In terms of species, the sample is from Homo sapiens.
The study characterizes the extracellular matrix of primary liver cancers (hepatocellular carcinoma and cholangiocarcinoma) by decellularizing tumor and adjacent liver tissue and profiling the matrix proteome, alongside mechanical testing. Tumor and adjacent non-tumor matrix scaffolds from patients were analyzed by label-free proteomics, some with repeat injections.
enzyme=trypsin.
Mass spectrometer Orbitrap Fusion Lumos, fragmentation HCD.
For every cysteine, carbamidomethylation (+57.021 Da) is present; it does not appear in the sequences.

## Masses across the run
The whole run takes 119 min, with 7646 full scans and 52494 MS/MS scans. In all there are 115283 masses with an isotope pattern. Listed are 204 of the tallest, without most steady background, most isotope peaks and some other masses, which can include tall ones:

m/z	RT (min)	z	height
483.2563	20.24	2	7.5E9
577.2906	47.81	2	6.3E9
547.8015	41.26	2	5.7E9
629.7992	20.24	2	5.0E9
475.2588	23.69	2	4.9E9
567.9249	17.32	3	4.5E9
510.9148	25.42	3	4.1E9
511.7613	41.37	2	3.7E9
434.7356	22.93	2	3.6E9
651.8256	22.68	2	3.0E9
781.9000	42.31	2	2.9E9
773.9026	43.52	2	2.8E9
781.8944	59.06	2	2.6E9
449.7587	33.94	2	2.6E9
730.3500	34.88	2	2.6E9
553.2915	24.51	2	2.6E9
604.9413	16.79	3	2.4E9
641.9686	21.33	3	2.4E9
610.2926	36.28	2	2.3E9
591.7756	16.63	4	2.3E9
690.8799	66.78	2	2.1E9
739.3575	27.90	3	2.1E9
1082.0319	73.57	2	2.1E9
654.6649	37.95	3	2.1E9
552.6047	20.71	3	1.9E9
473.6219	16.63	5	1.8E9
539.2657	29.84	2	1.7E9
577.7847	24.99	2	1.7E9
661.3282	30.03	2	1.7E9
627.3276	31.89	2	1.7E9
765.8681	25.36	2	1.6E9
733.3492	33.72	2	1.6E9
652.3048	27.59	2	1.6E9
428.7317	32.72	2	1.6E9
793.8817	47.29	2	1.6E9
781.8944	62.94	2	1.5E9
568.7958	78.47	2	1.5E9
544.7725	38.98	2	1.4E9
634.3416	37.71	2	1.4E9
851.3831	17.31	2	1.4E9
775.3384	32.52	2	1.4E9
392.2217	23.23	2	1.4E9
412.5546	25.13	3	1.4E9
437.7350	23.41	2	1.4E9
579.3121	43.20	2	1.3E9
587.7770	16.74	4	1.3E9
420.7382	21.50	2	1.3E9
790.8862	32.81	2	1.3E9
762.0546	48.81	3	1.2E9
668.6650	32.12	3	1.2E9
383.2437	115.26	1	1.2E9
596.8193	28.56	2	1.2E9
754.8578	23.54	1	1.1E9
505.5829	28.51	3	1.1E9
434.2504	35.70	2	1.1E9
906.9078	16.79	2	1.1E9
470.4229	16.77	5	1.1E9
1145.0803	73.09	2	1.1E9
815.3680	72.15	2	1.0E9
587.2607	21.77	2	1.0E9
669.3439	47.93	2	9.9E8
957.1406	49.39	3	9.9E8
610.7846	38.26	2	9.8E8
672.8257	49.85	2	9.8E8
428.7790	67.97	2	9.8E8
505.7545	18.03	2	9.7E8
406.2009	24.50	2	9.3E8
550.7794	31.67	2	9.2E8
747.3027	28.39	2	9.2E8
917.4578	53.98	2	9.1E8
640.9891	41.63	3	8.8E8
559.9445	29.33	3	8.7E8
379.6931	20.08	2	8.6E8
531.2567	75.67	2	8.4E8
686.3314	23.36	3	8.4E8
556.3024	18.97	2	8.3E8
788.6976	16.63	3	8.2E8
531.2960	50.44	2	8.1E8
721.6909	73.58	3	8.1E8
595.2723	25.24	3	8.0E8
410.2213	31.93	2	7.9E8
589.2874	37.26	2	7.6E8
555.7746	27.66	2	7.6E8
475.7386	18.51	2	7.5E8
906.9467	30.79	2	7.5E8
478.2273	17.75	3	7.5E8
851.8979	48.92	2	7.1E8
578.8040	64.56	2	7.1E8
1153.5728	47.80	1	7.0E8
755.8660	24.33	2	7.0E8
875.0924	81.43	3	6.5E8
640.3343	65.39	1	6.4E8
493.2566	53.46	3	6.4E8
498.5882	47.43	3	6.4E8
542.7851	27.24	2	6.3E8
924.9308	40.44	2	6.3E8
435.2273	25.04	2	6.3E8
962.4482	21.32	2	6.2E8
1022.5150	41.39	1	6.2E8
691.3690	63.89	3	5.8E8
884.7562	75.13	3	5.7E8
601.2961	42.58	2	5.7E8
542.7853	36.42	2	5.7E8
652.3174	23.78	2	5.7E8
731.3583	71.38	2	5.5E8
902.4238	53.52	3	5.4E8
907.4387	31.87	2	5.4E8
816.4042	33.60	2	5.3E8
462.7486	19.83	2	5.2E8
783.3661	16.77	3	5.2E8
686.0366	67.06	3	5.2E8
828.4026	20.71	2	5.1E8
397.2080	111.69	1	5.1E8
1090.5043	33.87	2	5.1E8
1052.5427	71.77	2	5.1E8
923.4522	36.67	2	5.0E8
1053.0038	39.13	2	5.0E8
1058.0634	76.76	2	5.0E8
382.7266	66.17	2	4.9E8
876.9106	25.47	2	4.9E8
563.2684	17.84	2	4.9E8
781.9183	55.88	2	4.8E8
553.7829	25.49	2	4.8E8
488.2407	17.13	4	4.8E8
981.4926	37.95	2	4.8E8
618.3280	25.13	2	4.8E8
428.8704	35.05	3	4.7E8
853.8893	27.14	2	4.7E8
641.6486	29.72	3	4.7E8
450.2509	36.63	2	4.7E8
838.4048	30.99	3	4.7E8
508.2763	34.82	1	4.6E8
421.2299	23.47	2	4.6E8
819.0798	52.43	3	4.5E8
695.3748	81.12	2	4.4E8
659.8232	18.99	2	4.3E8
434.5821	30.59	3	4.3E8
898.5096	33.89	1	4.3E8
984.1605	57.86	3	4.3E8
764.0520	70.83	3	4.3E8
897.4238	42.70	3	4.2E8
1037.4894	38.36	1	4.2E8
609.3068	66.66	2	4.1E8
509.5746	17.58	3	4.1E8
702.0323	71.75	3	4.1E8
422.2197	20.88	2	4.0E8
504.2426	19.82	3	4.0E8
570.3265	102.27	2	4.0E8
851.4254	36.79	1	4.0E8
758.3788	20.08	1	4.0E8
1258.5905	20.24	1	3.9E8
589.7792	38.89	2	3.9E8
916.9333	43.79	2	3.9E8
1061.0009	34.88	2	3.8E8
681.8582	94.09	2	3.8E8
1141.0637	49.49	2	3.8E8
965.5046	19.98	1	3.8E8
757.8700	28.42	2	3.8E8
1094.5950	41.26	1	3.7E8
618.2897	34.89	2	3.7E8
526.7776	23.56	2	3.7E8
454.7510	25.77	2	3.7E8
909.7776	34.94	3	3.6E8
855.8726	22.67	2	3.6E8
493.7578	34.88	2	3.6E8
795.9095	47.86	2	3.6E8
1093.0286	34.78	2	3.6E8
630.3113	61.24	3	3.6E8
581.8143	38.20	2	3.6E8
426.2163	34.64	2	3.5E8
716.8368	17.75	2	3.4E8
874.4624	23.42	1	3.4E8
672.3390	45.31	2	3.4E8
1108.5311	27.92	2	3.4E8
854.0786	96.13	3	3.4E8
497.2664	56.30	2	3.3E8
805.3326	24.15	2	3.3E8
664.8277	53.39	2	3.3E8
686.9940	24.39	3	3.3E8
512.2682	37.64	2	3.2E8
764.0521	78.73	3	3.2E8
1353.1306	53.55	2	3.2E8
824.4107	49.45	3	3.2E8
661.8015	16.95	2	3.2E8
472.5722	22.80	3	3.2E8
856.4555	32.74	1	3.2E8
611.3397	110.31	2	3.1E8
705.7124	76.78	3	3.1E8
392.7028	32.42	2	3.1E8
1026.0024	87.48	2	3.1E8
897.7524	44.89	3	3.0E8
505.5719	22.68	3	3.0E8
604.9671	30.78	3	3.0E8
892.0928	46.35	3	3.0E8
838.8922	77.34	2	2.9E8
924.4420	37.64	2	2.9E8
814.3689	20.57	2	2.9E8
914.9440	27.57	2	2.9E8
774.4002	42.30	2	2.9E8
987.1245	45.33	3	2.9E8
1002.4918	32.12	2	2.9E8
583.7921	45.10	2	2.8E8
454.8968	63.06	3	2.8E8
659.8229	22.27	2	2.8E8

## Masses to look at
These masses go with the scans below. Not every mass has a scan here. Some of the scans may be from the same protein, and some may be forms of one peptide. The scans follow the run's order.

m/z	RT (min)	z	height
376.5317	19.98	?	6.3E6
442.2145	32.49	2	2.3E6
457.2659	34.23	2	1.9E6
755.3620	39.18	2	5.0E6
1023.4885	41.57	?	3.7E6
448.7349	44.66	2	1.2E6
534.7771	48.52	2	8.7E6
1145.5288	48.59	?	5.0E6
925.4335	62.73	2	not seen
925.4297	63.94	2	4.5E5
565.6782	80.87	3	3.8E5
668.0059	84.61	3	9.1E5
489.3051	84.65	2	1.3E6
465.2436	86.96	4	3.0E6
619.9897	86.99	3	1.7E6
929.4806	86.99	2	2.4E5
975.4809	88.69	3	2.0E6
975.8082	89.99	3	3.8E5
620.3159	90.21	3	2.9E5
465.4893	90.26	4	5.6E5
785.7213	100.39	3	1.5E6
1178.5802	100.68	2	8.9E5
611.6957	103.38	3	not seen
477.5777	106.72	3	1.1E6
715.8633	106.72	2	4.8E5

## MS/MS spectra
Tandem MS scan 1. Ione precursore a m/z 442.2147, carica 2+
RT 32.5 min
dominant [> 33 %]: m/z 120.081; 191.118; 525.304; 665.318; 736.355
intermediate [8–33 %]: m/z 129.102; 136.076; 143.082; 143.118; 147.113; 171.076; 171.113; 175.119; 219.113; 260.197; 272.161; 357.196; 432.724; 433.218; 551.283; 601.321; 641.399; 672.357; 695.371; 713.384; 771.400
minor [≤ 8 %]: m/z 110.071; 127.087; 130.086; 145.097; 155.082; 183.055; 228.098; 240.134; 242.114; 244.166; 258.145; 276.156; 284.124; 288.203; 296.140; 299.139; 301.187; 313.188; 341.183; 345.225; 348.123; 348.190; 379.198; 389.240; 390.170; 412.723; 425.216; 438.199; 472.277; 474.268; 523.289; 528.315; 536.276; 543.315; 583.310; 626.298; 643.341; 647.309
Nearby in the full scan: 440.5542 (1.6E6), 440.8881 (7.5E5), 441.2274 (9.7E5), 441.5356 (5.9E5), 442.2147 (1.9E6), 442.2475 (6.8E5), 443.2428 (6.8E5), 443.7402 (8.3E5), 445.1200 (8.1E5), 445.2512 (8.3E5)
Candidates, best first:
1) FAQ[+0.9840]M[+15.9949]LEK - firm, 99%
Source protein: Isocitrate dehydrogenase [NADP], mitochondrial (IDH2, P48735)
Fragment annotation: 147.11 = y1 +K | 276.16 = y2 +E | 389.24 = y3 +L | 536.28 = y4 +M[+15.9949] | 665.32 = y5 +Q[+0.9840] | 736.36 = y6 +A | 219.11 = b2 +FA | 129.10 = y1-H2O | 130.09 = y1-NH3 | 258.15 = y2-H2O | 472.28 = y4-CH4SO | 601.32 = y5-CH4SO | 647.31 = y5-H2O | 672.36 = y6-CH4SO | 191.12 = a2 | 348.12 = internal-AQ[+0.9840]M[+15.9949] | 390.17 = internal-Q[+0.9840]M[+15.9949]L | 120.08 = immonium F

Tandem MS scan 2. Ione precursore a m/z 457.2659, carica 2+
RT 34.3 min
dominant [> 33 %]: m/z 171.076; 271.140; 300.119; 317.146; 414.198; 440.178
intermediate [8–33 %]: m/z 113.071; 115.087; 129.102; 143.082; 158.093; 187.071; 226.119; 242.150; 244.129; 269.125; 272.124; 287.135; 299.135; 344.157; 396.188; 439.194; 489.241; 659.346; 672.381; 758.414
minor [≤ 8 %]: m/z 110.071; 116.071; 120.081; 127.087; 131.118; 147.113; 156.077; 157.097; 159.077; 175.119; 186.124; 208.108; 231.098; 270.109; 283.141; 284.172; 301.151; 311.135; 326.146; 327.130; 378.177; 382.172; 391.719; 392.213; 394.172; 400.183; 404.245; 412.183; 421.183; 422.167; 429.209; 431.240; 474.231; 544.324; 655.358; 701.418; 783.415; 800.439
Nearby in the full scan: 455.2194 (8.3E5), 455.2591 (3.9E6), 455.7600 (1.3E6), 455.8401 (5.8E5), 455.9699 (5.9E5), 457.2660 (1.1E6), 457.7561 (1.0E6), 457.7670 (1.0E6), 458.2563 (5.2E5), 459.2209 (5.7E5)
Candidates, best first:
1) IQQLFHK - good, 90%
Source protein: Angiopoietin-related protein 4 (ANGPTL4, Q9BY76)
Fragment annotation: 147.11 = y1 +K | 284.17 = y2 +H | 431.24 = y3 +F | 544.32 = y4 +L | 672.38 = y5 +Q | 800.44 = y6 +Q | 242.15 = b2 +IQ | 129.10 = y1-H2O | 655.36 = y5-NH3 | 783.42 = y6-NH3 | 392.21 = y6-NH3++ | 110.07 = immonium H | 120.08 = immonium F

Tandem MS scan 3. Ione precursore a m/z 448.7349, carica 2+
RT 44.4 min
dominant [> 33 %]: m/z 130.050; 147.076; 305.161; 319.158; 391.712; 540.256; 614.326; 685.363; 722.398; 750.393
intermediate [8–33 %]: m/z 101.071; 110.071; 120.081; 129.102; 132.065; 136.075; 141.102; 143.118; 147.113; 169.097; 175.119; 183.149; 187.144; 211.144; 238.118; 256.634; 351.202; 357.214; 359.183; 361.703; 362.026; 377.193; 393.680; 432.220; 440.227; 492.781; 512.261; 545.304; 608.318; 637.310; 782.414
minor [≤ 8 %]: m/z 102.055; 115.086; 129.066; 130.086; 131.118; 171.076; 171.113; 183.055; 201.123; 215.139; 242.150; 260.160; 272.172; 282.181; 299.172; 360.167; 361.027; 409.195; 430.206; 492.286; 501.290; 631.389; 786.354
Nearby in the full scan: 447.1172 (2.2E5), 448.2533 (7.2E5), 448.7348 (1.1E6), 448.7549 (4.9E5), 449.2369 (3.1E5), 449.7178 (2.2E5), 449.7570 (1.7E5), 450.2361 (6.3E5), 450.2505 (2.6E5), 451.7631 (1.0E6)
Candidates, best first:
1) GRYYPLQ - good, 85%
2) other - speculative, 15%
Source protein: Angiopoietin-related protein 4 (ANGPTL4, Q9BY76)
Fragment annotation: 147.08 = y1 +Q | 260.16 = y2 +L | 357.21 = y3 +P | 377.19 = b3 +GRY | 540.26 = b4 +Y | 637.31 = b5 +P | 319.16 = b5++ | 750.39 = b6 +L | 129.07 = y1-H2O | 130.05 = y1-NH3 | 242.15 = y2-H2O | 359.18 = b3-H2O | 360.17 = b3-NH3 | 512.26 = a4 | 722.40 = a6 | 101.07 = immonium Q | 136.08 = immonium Y

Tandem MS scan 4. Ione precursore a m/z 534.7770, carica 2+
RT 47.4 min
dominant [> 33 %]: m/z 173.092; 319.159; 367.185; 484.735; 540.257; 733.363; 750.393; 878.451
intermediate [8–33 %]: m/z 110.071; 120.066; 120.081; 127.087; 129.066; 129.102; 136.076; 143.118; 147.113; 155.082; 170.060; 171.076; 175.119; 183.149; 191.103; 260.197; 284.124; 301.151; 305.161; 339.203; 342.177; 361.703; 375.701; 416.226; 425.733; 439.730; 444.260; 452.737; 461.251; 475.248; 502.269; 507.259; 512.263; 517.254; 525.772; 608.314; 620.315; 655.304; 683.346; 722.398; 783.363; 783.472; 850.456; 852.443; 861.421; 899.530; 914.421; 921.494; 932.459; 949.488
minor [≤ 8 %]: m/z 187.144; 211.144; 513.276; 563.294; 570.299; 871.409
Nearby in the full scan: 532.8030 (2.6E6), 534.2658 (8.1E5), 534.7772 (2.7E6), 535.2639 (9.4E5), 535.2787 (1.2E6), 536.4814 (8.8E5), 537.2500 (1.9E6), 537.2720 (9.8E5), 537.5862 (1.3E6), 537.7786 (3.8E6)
Against scan 3, the neutral mass is about 172.08 Da heavier. The peaks in common include that scan's b4 and b6. Moved by the same mass: that scan's y1 to 319.16 (y3 here).
Candidates, best first:
1) GRYYPLQAT - good, 95%
Source protein: Angiopoietin-related protein 4 (ANGPTL4, Q9BY76)
Fragment annotation: 120.07 = y1 +T | 191.10 = y2 +A | 319.16 = y3 +Q | 540.26 = b4 | 750.39 = b6 +PL | 375.70 = b6++ | 878.45 = b7 +Q | 439.73 = b7++ | 949.49 = b8 +A | 475.25 = b8++ | 173.09 = y2-H2O | 301.15 = y3-H2O | 733.36 = b6-NH3 | 367.19 = b6-NH3++ | 861.42 = b7-NH3 | 932.46 = b8-NH3 | 512.26 = a4 | 722.40 = a6 | 850.46 = a7 | 921.49 = a8 | 525.77 = precursor-H2O++ | 183.15 = internal-PL-CO | 211.14 = internal-PL | 339.20 = internal-PLQ | 502.27 = internal-YPLQ | 136.08 = immonium Y

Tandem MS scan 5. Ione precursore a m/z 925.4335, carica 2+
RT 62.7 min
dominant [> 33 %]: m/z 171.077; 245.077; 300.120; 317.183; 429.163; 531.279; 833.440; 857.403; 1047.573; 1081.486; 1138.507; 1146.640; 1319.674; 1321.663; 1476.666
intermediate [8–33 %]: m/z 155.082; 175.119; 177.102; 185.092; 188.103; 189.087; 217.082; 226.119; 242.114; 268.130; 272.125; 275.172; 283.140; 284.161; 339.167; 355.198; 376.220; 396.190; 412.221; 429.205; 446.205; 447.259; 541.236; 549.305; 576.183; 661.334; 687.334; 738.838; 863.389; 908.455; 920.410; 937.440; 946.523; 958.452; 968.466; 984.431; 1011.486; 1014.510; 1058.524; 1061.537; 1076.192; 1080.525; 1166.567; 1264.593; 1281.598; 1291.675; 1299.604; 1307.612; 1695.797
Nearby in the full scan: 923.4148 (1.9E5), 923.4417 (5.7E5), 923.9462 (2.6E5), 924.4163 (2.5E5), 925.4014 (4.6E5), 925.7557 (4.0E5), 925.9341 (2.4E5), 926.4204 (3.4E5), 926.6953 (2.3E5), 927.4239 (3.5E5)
Candidates, best first:
1) DQ[+0.9840]TDDQVTIDSALATQK - firm, 98%
Source protein: Isocitrate dehydrogenase [NADP], mitochondrial (IDH2, P48735)
Fragment annotation: 275.17 = y2 +QK | 376.22 = y3 +T | 447.26 = y4 +A | 833.44 = y8 | 946.52 = y9 +I | 1047.57 = y10 +T | 1146.64 = y11 +V | 245.08 = b2 +DQ[+0.9840] | 576.18 = b5 +TDD | 217.08 = a2

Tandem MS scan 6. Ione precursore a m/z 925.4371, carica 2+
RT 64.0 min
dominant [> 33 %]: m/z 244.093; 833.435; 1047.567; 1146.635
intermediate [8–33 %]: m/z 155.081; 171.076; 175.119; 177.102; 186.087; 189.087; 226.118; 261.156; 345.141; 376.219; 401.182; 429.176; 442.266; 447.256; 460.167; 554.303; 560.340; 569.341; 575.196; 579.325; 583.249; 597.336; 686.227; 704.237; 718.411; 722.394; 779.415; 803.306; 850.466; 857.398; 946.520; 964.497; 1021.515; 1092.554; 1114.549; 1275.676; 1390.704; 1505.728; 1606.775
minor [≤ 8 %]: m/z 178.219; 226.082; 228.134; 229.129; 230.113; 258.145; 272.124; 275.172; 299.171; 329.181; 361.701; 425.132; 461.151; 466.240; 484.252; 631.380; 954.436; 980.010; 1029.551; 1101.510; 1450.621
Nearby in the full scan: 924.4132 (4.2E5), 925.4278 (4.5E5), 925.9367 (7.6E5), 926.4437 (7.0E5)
Same precursor as scan 5. A modification may sit on another residue here, which would move the fragments between the two sites. The peaks in common include that scan's y2, y3, y4, y8, y9, y10 and y11.
Candidates, best first:
1) DQTDDQ[+0.9840]VTIDSALATQK - firm, 99%
Source protein: Isocitrate dehydrogenase [NADP], mitochondrial (IDH2, P48735)
Fragment annotation: 275.17 = y2 +QK | 376.22 = y3 +T | 447.26 = y4 +A | 560.34 = y5 +L | 631.38 = y6 +A | 718.41 = y7 +S | 833.44 = y8 +D | 946.52 = y9 +I | 1047.57 = y10 +T | 1146.64 = y11 +V | 1275.68 = y12 +Q[+0.9840] | 1390.70 = y13 +D | 1505.73 = y14 +D | 1606.78 = y15 +T | 244.09 = b2 +DQ | 345.14 = b3 +T | 460.17 = b4 +D | 575.20 = b5 +D | 704.24 = b6 +Q[+0.9840] | 803.31 = b7 +V | 258.15 = y2-NH3 | 1029.55 = y10-H2O | 226.08 = b2-H2O | 686.23 = b6-H2O | 230.11 = internal-QT | 461.15 = internal-TDDQ[+0.9840]

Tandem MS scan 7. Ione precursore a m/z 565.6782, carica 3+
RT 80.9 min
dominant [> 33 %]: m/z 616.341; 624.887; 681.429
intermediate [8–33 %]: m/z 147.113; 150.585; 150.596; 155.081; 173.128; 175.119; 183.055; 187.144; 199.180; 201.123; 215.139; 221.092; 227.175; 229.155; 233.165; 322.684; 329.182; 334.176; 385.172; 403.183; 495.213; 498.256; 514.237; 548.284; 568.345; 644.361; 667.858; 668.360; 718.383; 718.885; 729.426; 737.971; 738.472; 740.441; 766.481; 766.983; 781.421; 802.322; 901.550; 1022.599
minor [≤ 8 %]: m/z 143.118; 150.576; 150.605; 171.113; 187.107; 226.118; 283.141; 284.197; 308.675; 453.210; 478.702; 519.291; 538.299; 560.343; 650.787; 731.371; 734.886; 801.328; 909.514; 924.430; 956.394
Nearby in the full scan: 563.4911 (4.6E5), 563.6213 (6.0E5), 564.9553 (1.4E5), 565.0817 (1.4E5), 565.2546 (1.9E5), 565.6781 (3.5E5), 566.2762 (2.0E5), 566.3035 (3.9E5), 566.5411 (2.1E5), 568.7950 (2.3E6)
Candidates, best first:
1) YGLLLLLKHPEVTAK - firm, 99%
Source protein: Cytochrome P450 2C8 (CYP2C8, P10632)
Fragment annotation: 147.11 = y1 +K | 644.36 = y6 | 322.68 = y6++ | 781.42 = y7 +H | 909.51 = y8 +K | 1022.60 = y9 +L | 568.35 = y10++ +L | 624.89 = y11++ +L | 681.43 = y12++ +L | 737.97 = y13++ +L | 766.48 = y14++ +G | 221.09 = b2 +YG | 334.18 = b3 +L | 560.34 = b5 +LL | 201.12 = y2-NH3 | 284.20 = internal-GLL | 498.26 = internal-PEVTA | 738.47 = y13++ isotope | 766.98 = y14++ isotope

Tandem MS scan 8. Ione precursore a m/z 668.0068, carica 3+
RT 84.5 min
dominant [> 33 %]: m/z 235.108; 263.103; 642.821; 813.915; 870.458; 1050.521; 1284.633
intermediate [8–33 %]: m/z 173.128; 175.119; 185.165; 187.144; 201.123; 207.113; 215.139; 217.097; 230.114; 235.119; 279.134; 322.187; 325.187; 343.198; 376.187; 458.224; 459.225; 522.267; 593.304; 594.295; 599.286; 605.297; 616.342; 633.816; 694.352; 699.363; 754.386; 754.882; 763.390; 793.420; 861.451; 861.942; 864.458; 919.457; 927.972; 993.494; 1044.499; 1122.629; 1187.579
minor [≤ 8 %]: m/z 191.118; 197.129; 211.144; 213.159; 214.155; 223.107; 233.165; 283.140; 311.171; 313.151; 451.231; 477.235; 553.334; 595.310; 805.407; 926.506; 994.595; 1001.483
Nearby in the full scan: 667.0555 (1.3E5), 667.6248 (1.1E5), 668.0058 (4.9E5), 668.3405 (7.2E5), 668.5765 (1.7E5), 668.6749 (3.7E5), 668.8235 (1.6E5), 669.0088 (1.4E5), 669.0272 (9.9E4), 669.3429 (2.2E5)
Candidates, best first:
1) FDLTQIPHGEAVTAAEFR - firm, 99%
Source protein: Bone morphogenetic protein 5 (BMP5, P22003)
Fragment annotation: 175.12 = y1 +R | 322.19 = y2 +F | 451.23 = y3 +E | 522.27 = y4 +A | 593.30 = y5 +A | 694.35 = y6 +T | 793.42 = y7 +V | 864.46 = y8 +A | 993.49 = y9 +E | 1050.52 = y10 +G | 1187.58 = y11 +H | 594.30 = y11++ | 1284.63 = y12 +P | 642.82 = y12++ | 699.36 = y13++ +I | 763.39 = y14++ +Q | 813.92 = y15++ +T | 870.46 = y16++ +L | 927.97 = y17++ +D | 263.10 = b2 +FD | 376.19 = b3 +L | 477.24 = b4 +T | 605.30 = b5 +Q | 633.82 = y12-H2O++ | 754.39 = y14-H2O++ | 754.88 = y14-NH3++ | 805.41 = y15-NH3++ | 861.45 = y16-H2O++ | 861.94 = y16-NH3++ | 919.46 = y17-NH3++ | 459.23 = b4-H2O | 235.11 = a2 | 173.13 = internal-VT-CO | 187.14 = internal-LT-CO | 197.13 = internal-LT-H2O | 201.12 = internal-VT | 211.14 = internal-IP | 215.14 = internal-LT | 230.11 = internal-TQ | 235.12 = internal-PH | 325.19 = internal-LTQ-H2O | 343.20 = internal-LTQ | 458.22 = internal-DLTQ

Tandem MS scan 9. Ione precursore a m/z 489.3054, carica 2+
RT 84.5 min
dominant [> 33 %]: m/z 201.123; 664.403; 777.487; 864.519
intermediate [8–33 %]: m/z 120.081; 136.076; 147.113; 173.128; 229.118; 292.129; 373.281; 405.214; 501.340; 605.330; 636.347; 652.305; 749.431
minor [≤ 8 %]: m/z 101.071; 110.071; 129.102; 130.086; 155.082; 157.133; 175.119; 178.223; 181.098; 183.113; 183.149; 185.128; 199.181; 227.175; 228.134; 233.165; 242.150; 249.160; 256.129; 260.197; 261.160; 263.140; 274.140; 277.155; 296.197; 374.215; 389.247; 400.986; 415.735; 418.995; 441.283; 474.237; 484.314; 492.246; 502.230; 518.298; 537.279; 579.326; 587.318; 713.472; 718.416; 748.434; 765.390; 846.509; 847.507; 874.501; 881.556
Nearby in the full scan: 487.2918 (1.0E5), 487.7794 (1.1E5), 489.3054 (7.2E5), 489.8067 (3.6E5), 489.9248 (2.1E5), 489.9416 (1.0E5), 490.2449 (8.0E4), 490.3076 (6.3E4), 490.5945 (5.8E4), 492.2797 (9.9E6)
Candidates, best first:
1) ISIYQIIK - firm, 99%
Source protein: Bone morphogenetic protein 5 (BMP5, P22003)
Fragment annotation: 147.11 = y1 +K | 260.20 = y2 +I | 373.28 = y3 +I | 501.34 = y4 +Q | 664.40 = y5 +Y | 777.49 = y6 +I | 389.25 = y6++ | 864.52 = y7 +S | 201.12 = b2 +IS | 605.33 = b5 +IYQ | 718.42 = b6 +I | 129.10 = y1-H2O | 130.09 = y1-NH3 | 484.31 = y4-NH3 | 846.51 = y7-H2O | 183.11 = b2-H2O | 296.20 = b3-H2O | 587.32 = b5-H2O | 173.13 = a2 | 199.18 = internal-II-CO | 227.18 = internal-II | 242.15 = internal-QI | 249.16 = internal-IY-CO | 277.16 = internal-IY | 292.13 = internal-YQ | 405.21 = internal-IYQ | 492.25 = internal-SIYQ | 518.30 = internal-IYQI | 101.07 = immonium Q | 136.08 = immonium Y | 847.51 = y7-H2O isotope

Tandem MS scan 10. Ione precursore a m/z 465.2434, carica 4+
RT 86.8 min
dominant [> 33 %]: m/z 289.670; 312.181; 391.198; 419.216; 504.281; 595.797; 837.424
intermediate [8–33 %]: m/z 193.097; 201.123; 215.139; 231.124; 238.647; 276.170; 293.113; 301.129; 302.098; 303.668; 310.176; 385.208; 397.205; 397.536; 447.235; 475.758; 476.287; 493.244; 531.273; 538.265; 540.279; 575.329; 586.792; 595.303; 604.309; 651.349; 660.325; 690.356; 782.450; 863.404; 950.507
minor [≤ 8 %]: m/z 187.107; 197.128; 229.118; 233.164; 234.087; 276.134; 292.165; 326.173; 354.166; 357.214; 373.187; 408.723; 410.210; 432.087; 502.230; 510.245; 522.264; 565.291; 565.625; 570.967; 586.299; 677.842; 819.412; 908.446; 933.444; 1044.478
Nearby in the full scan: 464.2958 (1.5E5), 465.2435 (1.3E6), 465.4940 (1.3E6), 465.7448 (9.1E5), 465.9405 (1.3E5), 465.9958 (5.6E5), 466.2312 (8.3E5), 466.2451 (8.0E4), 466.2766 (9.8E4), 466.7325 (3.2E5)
Candidates, best first:
1) FKDIFQEIFDKHYK - firm, 99%
Source protein: Isocitrate dehydrogenase [NADP], mitochondrial (IDH2, P48735)
Fragment annotation: 310.18 = y2 +YK | 447.24 = y3 +H | 575.33 = y4 +K | 690.36 = y5 +D | 837.42 = y6 +F | 419.22 = y6++ | 950.51 = y7 +I | 475.76 = y7++ | 540.28 = y8++ +E | 604.31 = y9++ +Q | 677.84 = y10++ +F | 570.97 = y13+++ +KDI | 276.17 = b2 +FK | 391.20 = b3 +D | 504.28 = b4 +I | 651.35 = b5 +F | 908.45 = b7 +QE | 292.17 = y2-H2O | 819.41 = y6-H2O | 410.21 = y6-H2O++ | 531.27 = y8-H2O++ | 595.30 = y9-H2O++ | 595.80 = y9-NH3++ | 373.19 = b3-H2O | 476.29 = a4 | 201.12 = internal-DI-CO | 229.12 = internal-DI | 276.13 = internal-FQ | 301.13 = internal-HY | 357.21 = internal-KDI

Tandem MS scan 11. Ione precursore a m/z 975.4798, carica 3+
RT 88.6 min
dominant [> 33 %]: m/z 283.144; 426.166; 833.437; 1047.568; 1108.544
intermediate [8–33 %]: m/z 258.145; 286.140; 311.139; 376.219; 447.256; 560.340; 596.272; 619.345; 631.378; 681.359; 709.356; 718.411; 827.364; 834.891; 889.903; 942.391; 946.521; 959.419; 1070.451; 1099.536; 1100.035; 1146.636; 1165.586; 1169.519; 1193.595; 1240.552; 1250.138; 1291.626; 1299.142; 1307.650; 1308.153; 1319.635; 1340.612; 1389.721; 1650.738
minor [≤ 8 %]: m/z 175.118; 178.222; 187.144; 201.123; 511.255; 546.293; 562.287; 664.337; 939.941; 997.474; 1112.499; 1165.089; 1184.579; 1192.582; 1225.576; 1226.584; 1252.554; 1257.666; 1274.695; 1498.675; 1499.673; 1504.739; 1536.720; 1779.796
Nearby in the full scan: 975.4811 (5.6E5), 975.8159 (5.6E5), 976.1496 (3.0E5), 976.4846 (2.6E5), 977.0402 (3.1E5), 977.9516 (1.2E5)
Against scan 6, this peptide measures about 1074.56 Da heavier. Recurring here: scan 6's y4, y5, y6, y7, y8, y9, y10 and y11.
Candidates, best first:
1) YFDLGLPNRDQTDDQVTIDSALATQK - firm, 99%
Source protein: Isocitrate dehydrogenase [NADP], mitochondrial (IDH2, P48735)
Fragment annotation: 376.22 = y3 +TQK | 447.26 = y4 +A | 560.34 = y5 +L | 631.38 = y6 +A | 718.41 = y7 +S | 833.44 = y8 +D | 946.52 = y9 +I | 1047.57 = y10 +T | 1146.64 = y11 +V | 1274.70 = y12 +Q | 1389.72 = y13 +D | 1504.74 = y14 +D | 1108.54 = y20++ | 1165.09 = y21++ +L | 1193.60 = y22++ +G | 1250.14 = y23++ +L | 1307.65 = y24++ +D | 311.14 = b2 +YF | 426.17 = b3 +D | 596.27 = b5 +LG | 709.36 = b6 +L | 1319.64 = b11 | 1650.74 = b14 +TDD | 889.90 = b15++ +Q | 258.15 = y2-NH3 | 1257.67 = y12-NH3 | 1099.54 = y20-H2O++ | 1100.04 = y20-NH3++ | 1299.14 = y24-NH3++ | 283.14 = a2 | 681.36 = a6 | 201.12 = internal-VT | 286.14 = internal-DLG | 1165.59 = y21++ isotope | 1308.15 = y24++ isotope

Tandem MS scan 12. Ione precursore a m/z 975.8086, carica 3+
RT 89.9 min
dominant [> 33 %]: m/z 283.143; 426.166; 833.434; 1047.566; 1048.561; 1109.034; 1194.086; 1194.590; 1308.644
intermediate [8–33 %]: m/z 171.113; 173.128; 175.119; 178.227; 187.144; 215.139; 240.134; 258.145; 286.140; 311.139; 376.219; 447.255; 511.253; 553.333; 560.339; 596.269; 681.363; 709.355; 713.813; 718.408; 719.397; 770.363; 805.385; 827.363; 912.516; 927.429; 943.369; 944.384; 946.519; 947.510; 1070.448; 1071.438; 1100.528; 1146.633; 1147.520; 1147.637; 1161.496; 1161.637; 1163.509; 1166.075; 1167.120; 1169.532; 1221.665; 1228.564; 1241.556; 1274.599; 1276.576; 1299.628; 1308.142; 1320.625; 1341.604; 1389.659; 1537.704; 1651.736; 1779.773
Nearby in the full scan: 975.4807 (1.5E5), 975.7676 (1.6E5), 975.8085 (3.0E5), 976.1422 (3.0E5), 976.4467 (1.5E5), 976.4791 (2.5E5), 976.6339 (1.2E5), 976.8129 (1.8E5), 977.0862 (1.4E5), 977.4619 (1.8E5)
Candidates, best first:
1) YFDLGLPN[+0.9840]RDQTDDQVTIDSALATQK - tentative, 50%
2) YFDLGLPNRDQ[+0.9840]TDDQVTIDSALATQK - tentative, 45%
Source protein: Isocitrate dehydrogenase [NADP], mitochondrial (IDH2, P48735)
Fragment annotation under the best match: 376.22 = y3 +TQK | 447.26 = y4 +A | 560.34 = y5 +L | 718.41 = y7 +SA | 833.43 = y8 +D | 946.52 = y9 +I | 1047.57 = y10 +T | 1146.63 = y11 +V | 1109.03 = y20++ | 1194.09 = y22++ +GL | 1308.14 = y24++ +DL | 311.14 = b2 +YF | 426.17 = b3 +D | 596.27 = b5 +LG | 709.36 = b6 +L | 1320.63 = b11 | 1779.77 = b15 | 258.15 = y2-NH3 | 1100.53 = y20-NH3++ | 1299.63 = y24-NH3++ | 283.14 = a2 | 681.36 = a6 | 171.11 = internal-LG | 187.14 = internal-TI-CO | 215.14 = internal-TI | 286.14 = internal-DLG | 1147.64 = y11 isotope | 1194.59 = y22++ isotope | 1308.64 = y24++ isotope

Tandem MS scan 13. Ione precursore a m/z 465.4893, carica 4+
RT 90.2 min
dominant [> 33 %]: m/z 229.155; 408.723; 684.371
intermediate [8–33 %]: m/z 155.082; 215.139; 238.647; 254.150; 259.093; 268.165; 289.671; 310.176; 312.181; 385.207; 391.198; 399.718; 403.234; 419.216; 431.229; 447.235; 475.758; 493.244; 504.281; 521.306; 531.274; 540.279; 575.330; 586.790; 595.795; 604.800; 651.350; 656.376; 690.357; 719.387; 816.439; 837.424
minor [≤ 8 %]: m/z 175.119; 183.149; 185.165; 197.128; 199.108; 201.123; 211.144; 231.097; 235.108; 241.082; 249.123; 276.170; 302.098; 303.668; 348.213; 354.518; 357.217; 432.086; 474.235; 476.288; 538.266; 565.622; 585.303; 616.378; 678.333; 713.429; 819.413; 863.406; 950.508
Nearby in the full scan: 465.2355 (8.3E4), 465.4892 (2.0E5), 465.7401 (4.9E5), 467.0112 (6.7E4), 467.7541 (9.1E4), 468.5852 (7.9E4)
Against scan 10, this peptide measures about 0.98 Da heavier. Recurring here: that scan's y3, y4, y5, y6, y6++, y7, y7++ and y8++. Moved by the same mass, divided by the ion's charge: that scan's y9++ to 604.80, y10++ to 678.33.
Candidates, best first:
1) FKDIFQ[+0.9840]EIFDKHYK - firm, 99%
Source protein: Isocitrate dehydrogenase [NADP], mitochondrial (IDH2, P48735)
Fragment annotation: 310.18 = y2 +YK | 447.24 = y3 +H | 575.33 = y4 +K | 690.36 = y5 +D | 837.42 = y6 +F | 419.22 = y6++ | 950.51 = y7 +I | 475.76 = y7++ | 540.28 = y8++ +E | 604.80 = y9++ +Q[+0.9840] | 678.33 = y10++ +F | 276.17 = b2 +FK | 391.20 = b3 +D | 504.28 = b4 +I | 651.35 = b5 +F | 819.41 = y6-H2O | 531.27 = y8-H2O++ | 595.80 = y9-H2O++ | 476.29 = a4

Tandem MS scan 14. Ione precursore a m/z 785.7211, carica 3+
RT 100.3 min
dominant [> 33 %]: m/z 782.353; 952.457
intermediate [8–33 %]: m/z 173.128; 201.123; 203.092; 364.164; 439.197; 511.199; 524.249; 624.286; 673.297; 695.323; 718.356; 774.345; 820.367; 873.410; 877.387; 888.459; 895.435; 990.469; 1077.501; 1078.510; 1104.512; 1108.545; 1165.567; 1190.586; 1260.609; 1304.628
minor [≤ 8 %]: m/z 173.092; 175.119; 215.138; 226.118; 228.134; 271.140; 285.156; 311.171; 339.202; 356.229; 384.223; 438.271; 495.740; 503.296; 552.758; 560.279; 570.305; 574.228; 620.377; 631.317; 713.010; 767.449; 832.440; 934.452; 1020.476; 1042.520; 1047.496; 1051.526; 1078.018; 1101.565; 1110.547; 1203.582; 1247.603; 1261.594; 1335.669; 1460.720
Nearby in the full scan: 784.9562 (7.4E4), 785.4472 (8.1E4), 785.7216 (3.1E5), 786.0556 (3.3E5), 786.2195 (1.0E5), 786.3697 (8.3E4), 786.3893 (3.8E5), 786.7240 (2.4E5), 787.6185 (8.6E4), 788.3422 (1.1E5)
Candidates, best first:
1) VTPGSTCAVFGLGGVGLSAIM[+15.9949]GCK - firm, 99%
Source protein: Alcohol dehydrogenase 1A (ADH1A, P07327)
Fragment annotation: 364.16 = y3 +GCK | 511.20 = y4 +M[+15.9949] | 624.29 = y5 +I | 695.32 = y6 +A | 782.35 = y7 +S | 895.44 = y8 +L | 952.46 = y9 +G | 1051.53 = y10 +V | 1108.55 = y11 +G | 1165.57 = y12 +G | 1335.67 = y14 +GL | 1078.02 = y22++ | 201.12 = b2 +VT | 774.35 = b8 | 873.41 = b9 +V | 1020.48 = b10 +F | 1077.50 = b11 +G | 1190.59 = b12 +L | 1247.60 = b13 +G | 1304.63 = b14 +G | 1460.72 = b16 +VG | 718.36 = y7-CH4SO | 888.46 = y9-CH4SO | 934.45 = y9-H2O | 1101.57 = y12-CH4SO | 631.32 = y13-NH3++ | 173.13 = a2 | 228.13 = internal-GLG | 271.14 = internal-GGVG | 285.16 = internal-GLGG | 574.23 = internal-PGSTCA

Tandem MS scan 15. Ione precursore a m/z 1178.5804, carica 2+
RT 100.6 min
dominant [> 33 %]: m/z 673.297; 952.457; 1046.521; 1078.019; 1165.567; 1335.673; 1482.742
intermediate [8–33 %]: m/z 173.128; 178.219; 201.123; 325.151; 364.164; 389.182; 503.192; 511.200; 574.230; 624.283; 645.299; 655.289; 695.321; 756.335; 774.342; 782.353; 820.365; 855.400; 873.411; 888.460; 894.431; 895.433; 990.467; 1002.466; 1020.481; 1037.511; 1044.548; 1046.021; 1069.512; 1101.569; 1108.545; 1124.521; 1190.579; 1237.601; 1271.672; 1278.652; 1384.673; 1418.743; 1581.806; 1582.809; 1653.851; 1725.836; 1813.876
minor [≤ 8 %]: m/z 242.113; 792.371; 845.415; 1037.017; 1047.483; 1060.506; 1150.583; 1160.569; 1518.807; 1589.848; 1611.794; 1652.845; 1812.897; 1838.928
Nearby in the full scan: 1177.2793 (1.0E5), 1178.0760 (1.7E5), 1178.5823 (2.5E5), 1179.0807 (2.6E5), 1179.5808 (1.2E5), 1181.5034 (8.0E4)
Candidates, best first:
1) VTPGSTCAVFGLGGVGLSAIM[+15.9949]GCK as its M+1 isotope - firm, 99%
Source protein: Alcohol dehydrogenase 1A (ADH1A, P07327)
Fragment annotation: 364.16 = y3 +GCK | 511.20 = y4 +M[+15.9949] | 624.28 = y5 +I | 695.32 = y6 +A | 782.35 = y7 +S | 895.43 = y8 +L | 952.46 = y9 +G | 1108.55 = y11 +GV | 1165.57 = y12 +G | 1278.65 = y13 +L | 1335.67 = y14 +G | 1482.74 = y15 +F | 1581.81 = y16 +V | 1652.85 = y17 +A | 1078.02 = y22++ | 201.12 = b2 +VT | 774.34 = b8 | 873.41 = b9 +V | 1020.48 = b10 +F | 1190.58 = b12 +GL | 888.46 = y9-CH4SO | 1044.55 = y11-CH4SO | 1101.57 = y12-CH4SO | 1271.67 = y14-CH4SO | 1418.74 = y15-CH4SO | 1046.02 = y22-CH4SO++ | 1069.51 = y22-NH3++ | 756.34 = b8-H2O | 855.40 = b9-H2O | 1002.47 = b10-H2O | 173.13 = a2 | 845.42 = a9 | 242.11 = internal-PGS | 389.18 = internal-AIM[+15.9949]G | 503.19 = internal-PGSTC | 574.23 = internal-PGSTCA | 1046.52 = y22-CH4SO++ isotope | 1582.81 = y16 isotope | 1653.85 = y17 isotope

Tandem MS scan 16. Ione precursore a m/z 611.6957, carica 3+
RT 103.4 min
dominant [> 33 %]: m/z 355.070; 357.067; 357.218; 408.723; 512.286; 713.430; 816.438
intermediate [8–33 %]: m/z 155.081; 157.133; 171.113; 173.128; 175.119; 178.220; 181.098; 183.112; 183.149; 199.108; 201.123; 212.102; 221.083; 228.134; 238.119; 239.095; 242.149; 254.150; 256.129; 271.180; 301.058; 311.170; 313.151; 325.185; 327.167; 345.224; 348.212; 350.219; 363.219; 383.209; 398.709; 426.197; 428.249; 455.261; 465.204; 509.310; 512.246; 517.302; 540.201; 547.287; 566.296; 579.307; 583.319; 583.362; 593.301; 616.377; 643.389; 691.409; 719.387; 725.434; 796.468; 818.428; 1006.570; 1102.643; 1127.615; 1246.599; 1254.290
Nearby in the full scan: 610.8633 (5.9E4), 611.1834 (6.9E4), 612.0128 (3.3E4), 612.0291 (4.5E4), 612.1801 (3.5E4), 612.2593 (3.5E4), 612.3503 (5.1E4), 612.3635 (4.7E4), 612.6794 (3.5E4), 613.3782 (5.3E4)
Candidates, best first: none found

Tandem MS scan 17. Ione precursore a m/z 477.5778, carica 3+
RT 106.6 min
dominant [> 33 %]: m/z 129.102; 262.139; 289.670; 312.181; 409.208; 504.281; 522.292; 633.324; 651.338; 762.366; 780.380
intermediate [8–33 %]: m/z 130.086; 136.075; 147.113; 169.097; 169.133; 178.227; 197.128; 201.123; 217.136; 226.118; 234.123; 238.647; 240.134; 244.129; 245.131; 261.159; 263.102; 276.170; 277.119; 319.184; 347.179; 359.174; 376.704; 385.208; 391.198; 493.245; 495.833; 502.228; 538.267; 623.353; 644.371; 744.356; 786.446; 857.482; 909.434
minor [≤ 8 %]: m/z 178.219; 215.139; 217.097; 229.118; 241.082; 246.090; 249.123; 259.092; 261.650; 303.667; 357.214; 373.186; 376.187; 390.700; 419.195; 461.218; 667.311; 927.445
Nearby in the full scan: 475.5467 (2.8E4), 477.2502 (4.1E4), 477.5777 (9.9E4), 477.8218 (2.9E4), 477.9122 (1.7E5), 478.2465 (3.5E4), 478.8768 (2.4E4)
Compared with scan 13, the neutral mass is about 428.22 Da lighter. Shared peaks include that scan's b2, b3 and b4. Moved by the same mass, divided by the ion's charge: that scan's y4 to 147.11 (y1 here), y5 to 262.14 (y2 here), y6 to 409.21 (y3 here), y7 to 522.29 (y4 here), y7++ to 261.65 (y4++ here).
Candidates, best first:
1) FKDIFQ[+0.9840]EIFDK - firm, 99%
Source protein: Isocitrate dehydrogenase [NADP], mitochondrial (IDH2, P48735)
Fragment annotation: 147.11 = y1 +K | 262.14 = y2 +D | 409.21 = y3 +F | 522.29 = y4 +I | 261.65 = y4++ | 927.45 = y7 +FQ[+0.9840]E | 276.17 = b2 +FK | 391.20 = b3 +D | 504.28 = b4 +I | 390.70 = b6++ +FQ[+0.9840] | 909.43 = b7 +E | 129.10 = y1-H2O | 130.09 = y1-NH3 | 244.13 = y2-H2O | 633.32 = y5-H2O | 762.37 = y6-H2O | 373.19 = b3-H2O | 201.12 = internal-DI-CO | 229.12 = internal-DI | 241.08 = internal-Q[+0.9840]E-H2O | 249.12 = internal-FQ[+0.9840]-CO | 259.09 = internal-Q[+0.9840]E | 261.16 = internal-IF | 263.10 = internal-FD | 277.12 = internal-FQ[+0.9840] | 357.21 = internal-KDI | 376.19 = internal-DIF

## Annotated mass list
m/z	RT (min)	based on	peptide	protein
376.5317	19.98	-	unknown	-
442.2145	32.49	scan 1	FAQ[+0.9840]M[+15.9949]LEK	IDH2
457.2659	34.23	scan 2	IQQLFHK	ANGPTL4
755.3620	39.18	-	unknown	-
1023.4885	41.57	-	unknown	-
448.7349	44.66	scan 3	GRYYPLQ	ANGPTL4
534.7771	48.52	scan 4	GRYYPLQAT	ANGPTL4
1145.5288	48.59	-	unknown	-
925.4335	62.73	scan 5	DQ[+0.9840]TDDQVTIDSALATQK	IDH2
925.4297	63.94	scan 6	DQTDDQ[+0.9840]VTIDSALATQK	IDH2
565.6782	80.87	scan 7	YGLLLLLKHPEVTAK	CYP2C8
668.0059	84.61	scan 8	FDLTQIPHGEAVTAAEFR	BMP5
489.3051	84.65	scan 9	ISIYQIIK	BMP5
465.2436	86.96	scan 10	FKDIFQEIFDKHYK	IDH2
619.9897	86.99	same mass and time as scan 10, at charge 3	FKDIFQEIFDKHYK	IDH2
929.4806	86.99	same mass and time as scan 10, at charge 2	FKDIFQEIFDKHYK	IDH2
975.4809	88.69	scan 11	YFDLGLPNRDQTDDQVTIDSALATQK	IDH2
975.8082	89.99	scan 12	YFDLGLPN[+0.9840]RDQTDDQVTIDSALATQK (site uncertain)	IDH2
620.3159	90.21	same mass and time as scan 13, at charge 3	FKDIFQ[+0.9840]EIFDKHYK	IDH2
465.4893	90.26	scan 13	FKDIFQ[+0.9840]EIFDKHYK	IDH2
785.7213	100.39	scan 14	VTPGSTCAVFGLGGVGLSAIM[+15.9949]GCK	ADH1A
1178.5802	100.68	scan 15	VTPGSTCAVFGLGGVGLSAIM[+15.9949]GCK as its M+1 isotope	ADH1A
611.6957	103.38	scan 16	unknown	-
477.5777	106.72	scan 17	FKDIFQ[+0.9840]EIFDK	IDH2
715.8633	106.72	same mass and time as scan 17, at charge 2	FKDIFQ[+0.9840]EIFDK	IDH2

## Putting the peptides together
- Scans 1, 5, 6, 10, 11, 12, 13 and 17: 5 peptides of Isocitrate dehydrogenase [NADP], mitochondrial (IDH2, P48735). These scans cover residues 81-106, 262-275 and 394-400 of its 452 residues.
- Scans 2, 3 and 4: 3 peptides of Angiopoietin-related protein 4 (ANGPTL4, Q9BY76). These scans cover residues 116-122 and 385-393 of its 406 residues.
- Scans 8 and 9: 2 peptides of Bone morphogenetic protein 5 (BMP5, P22003). These scans cover residues 182-199 and 216-223 of its 454 residues.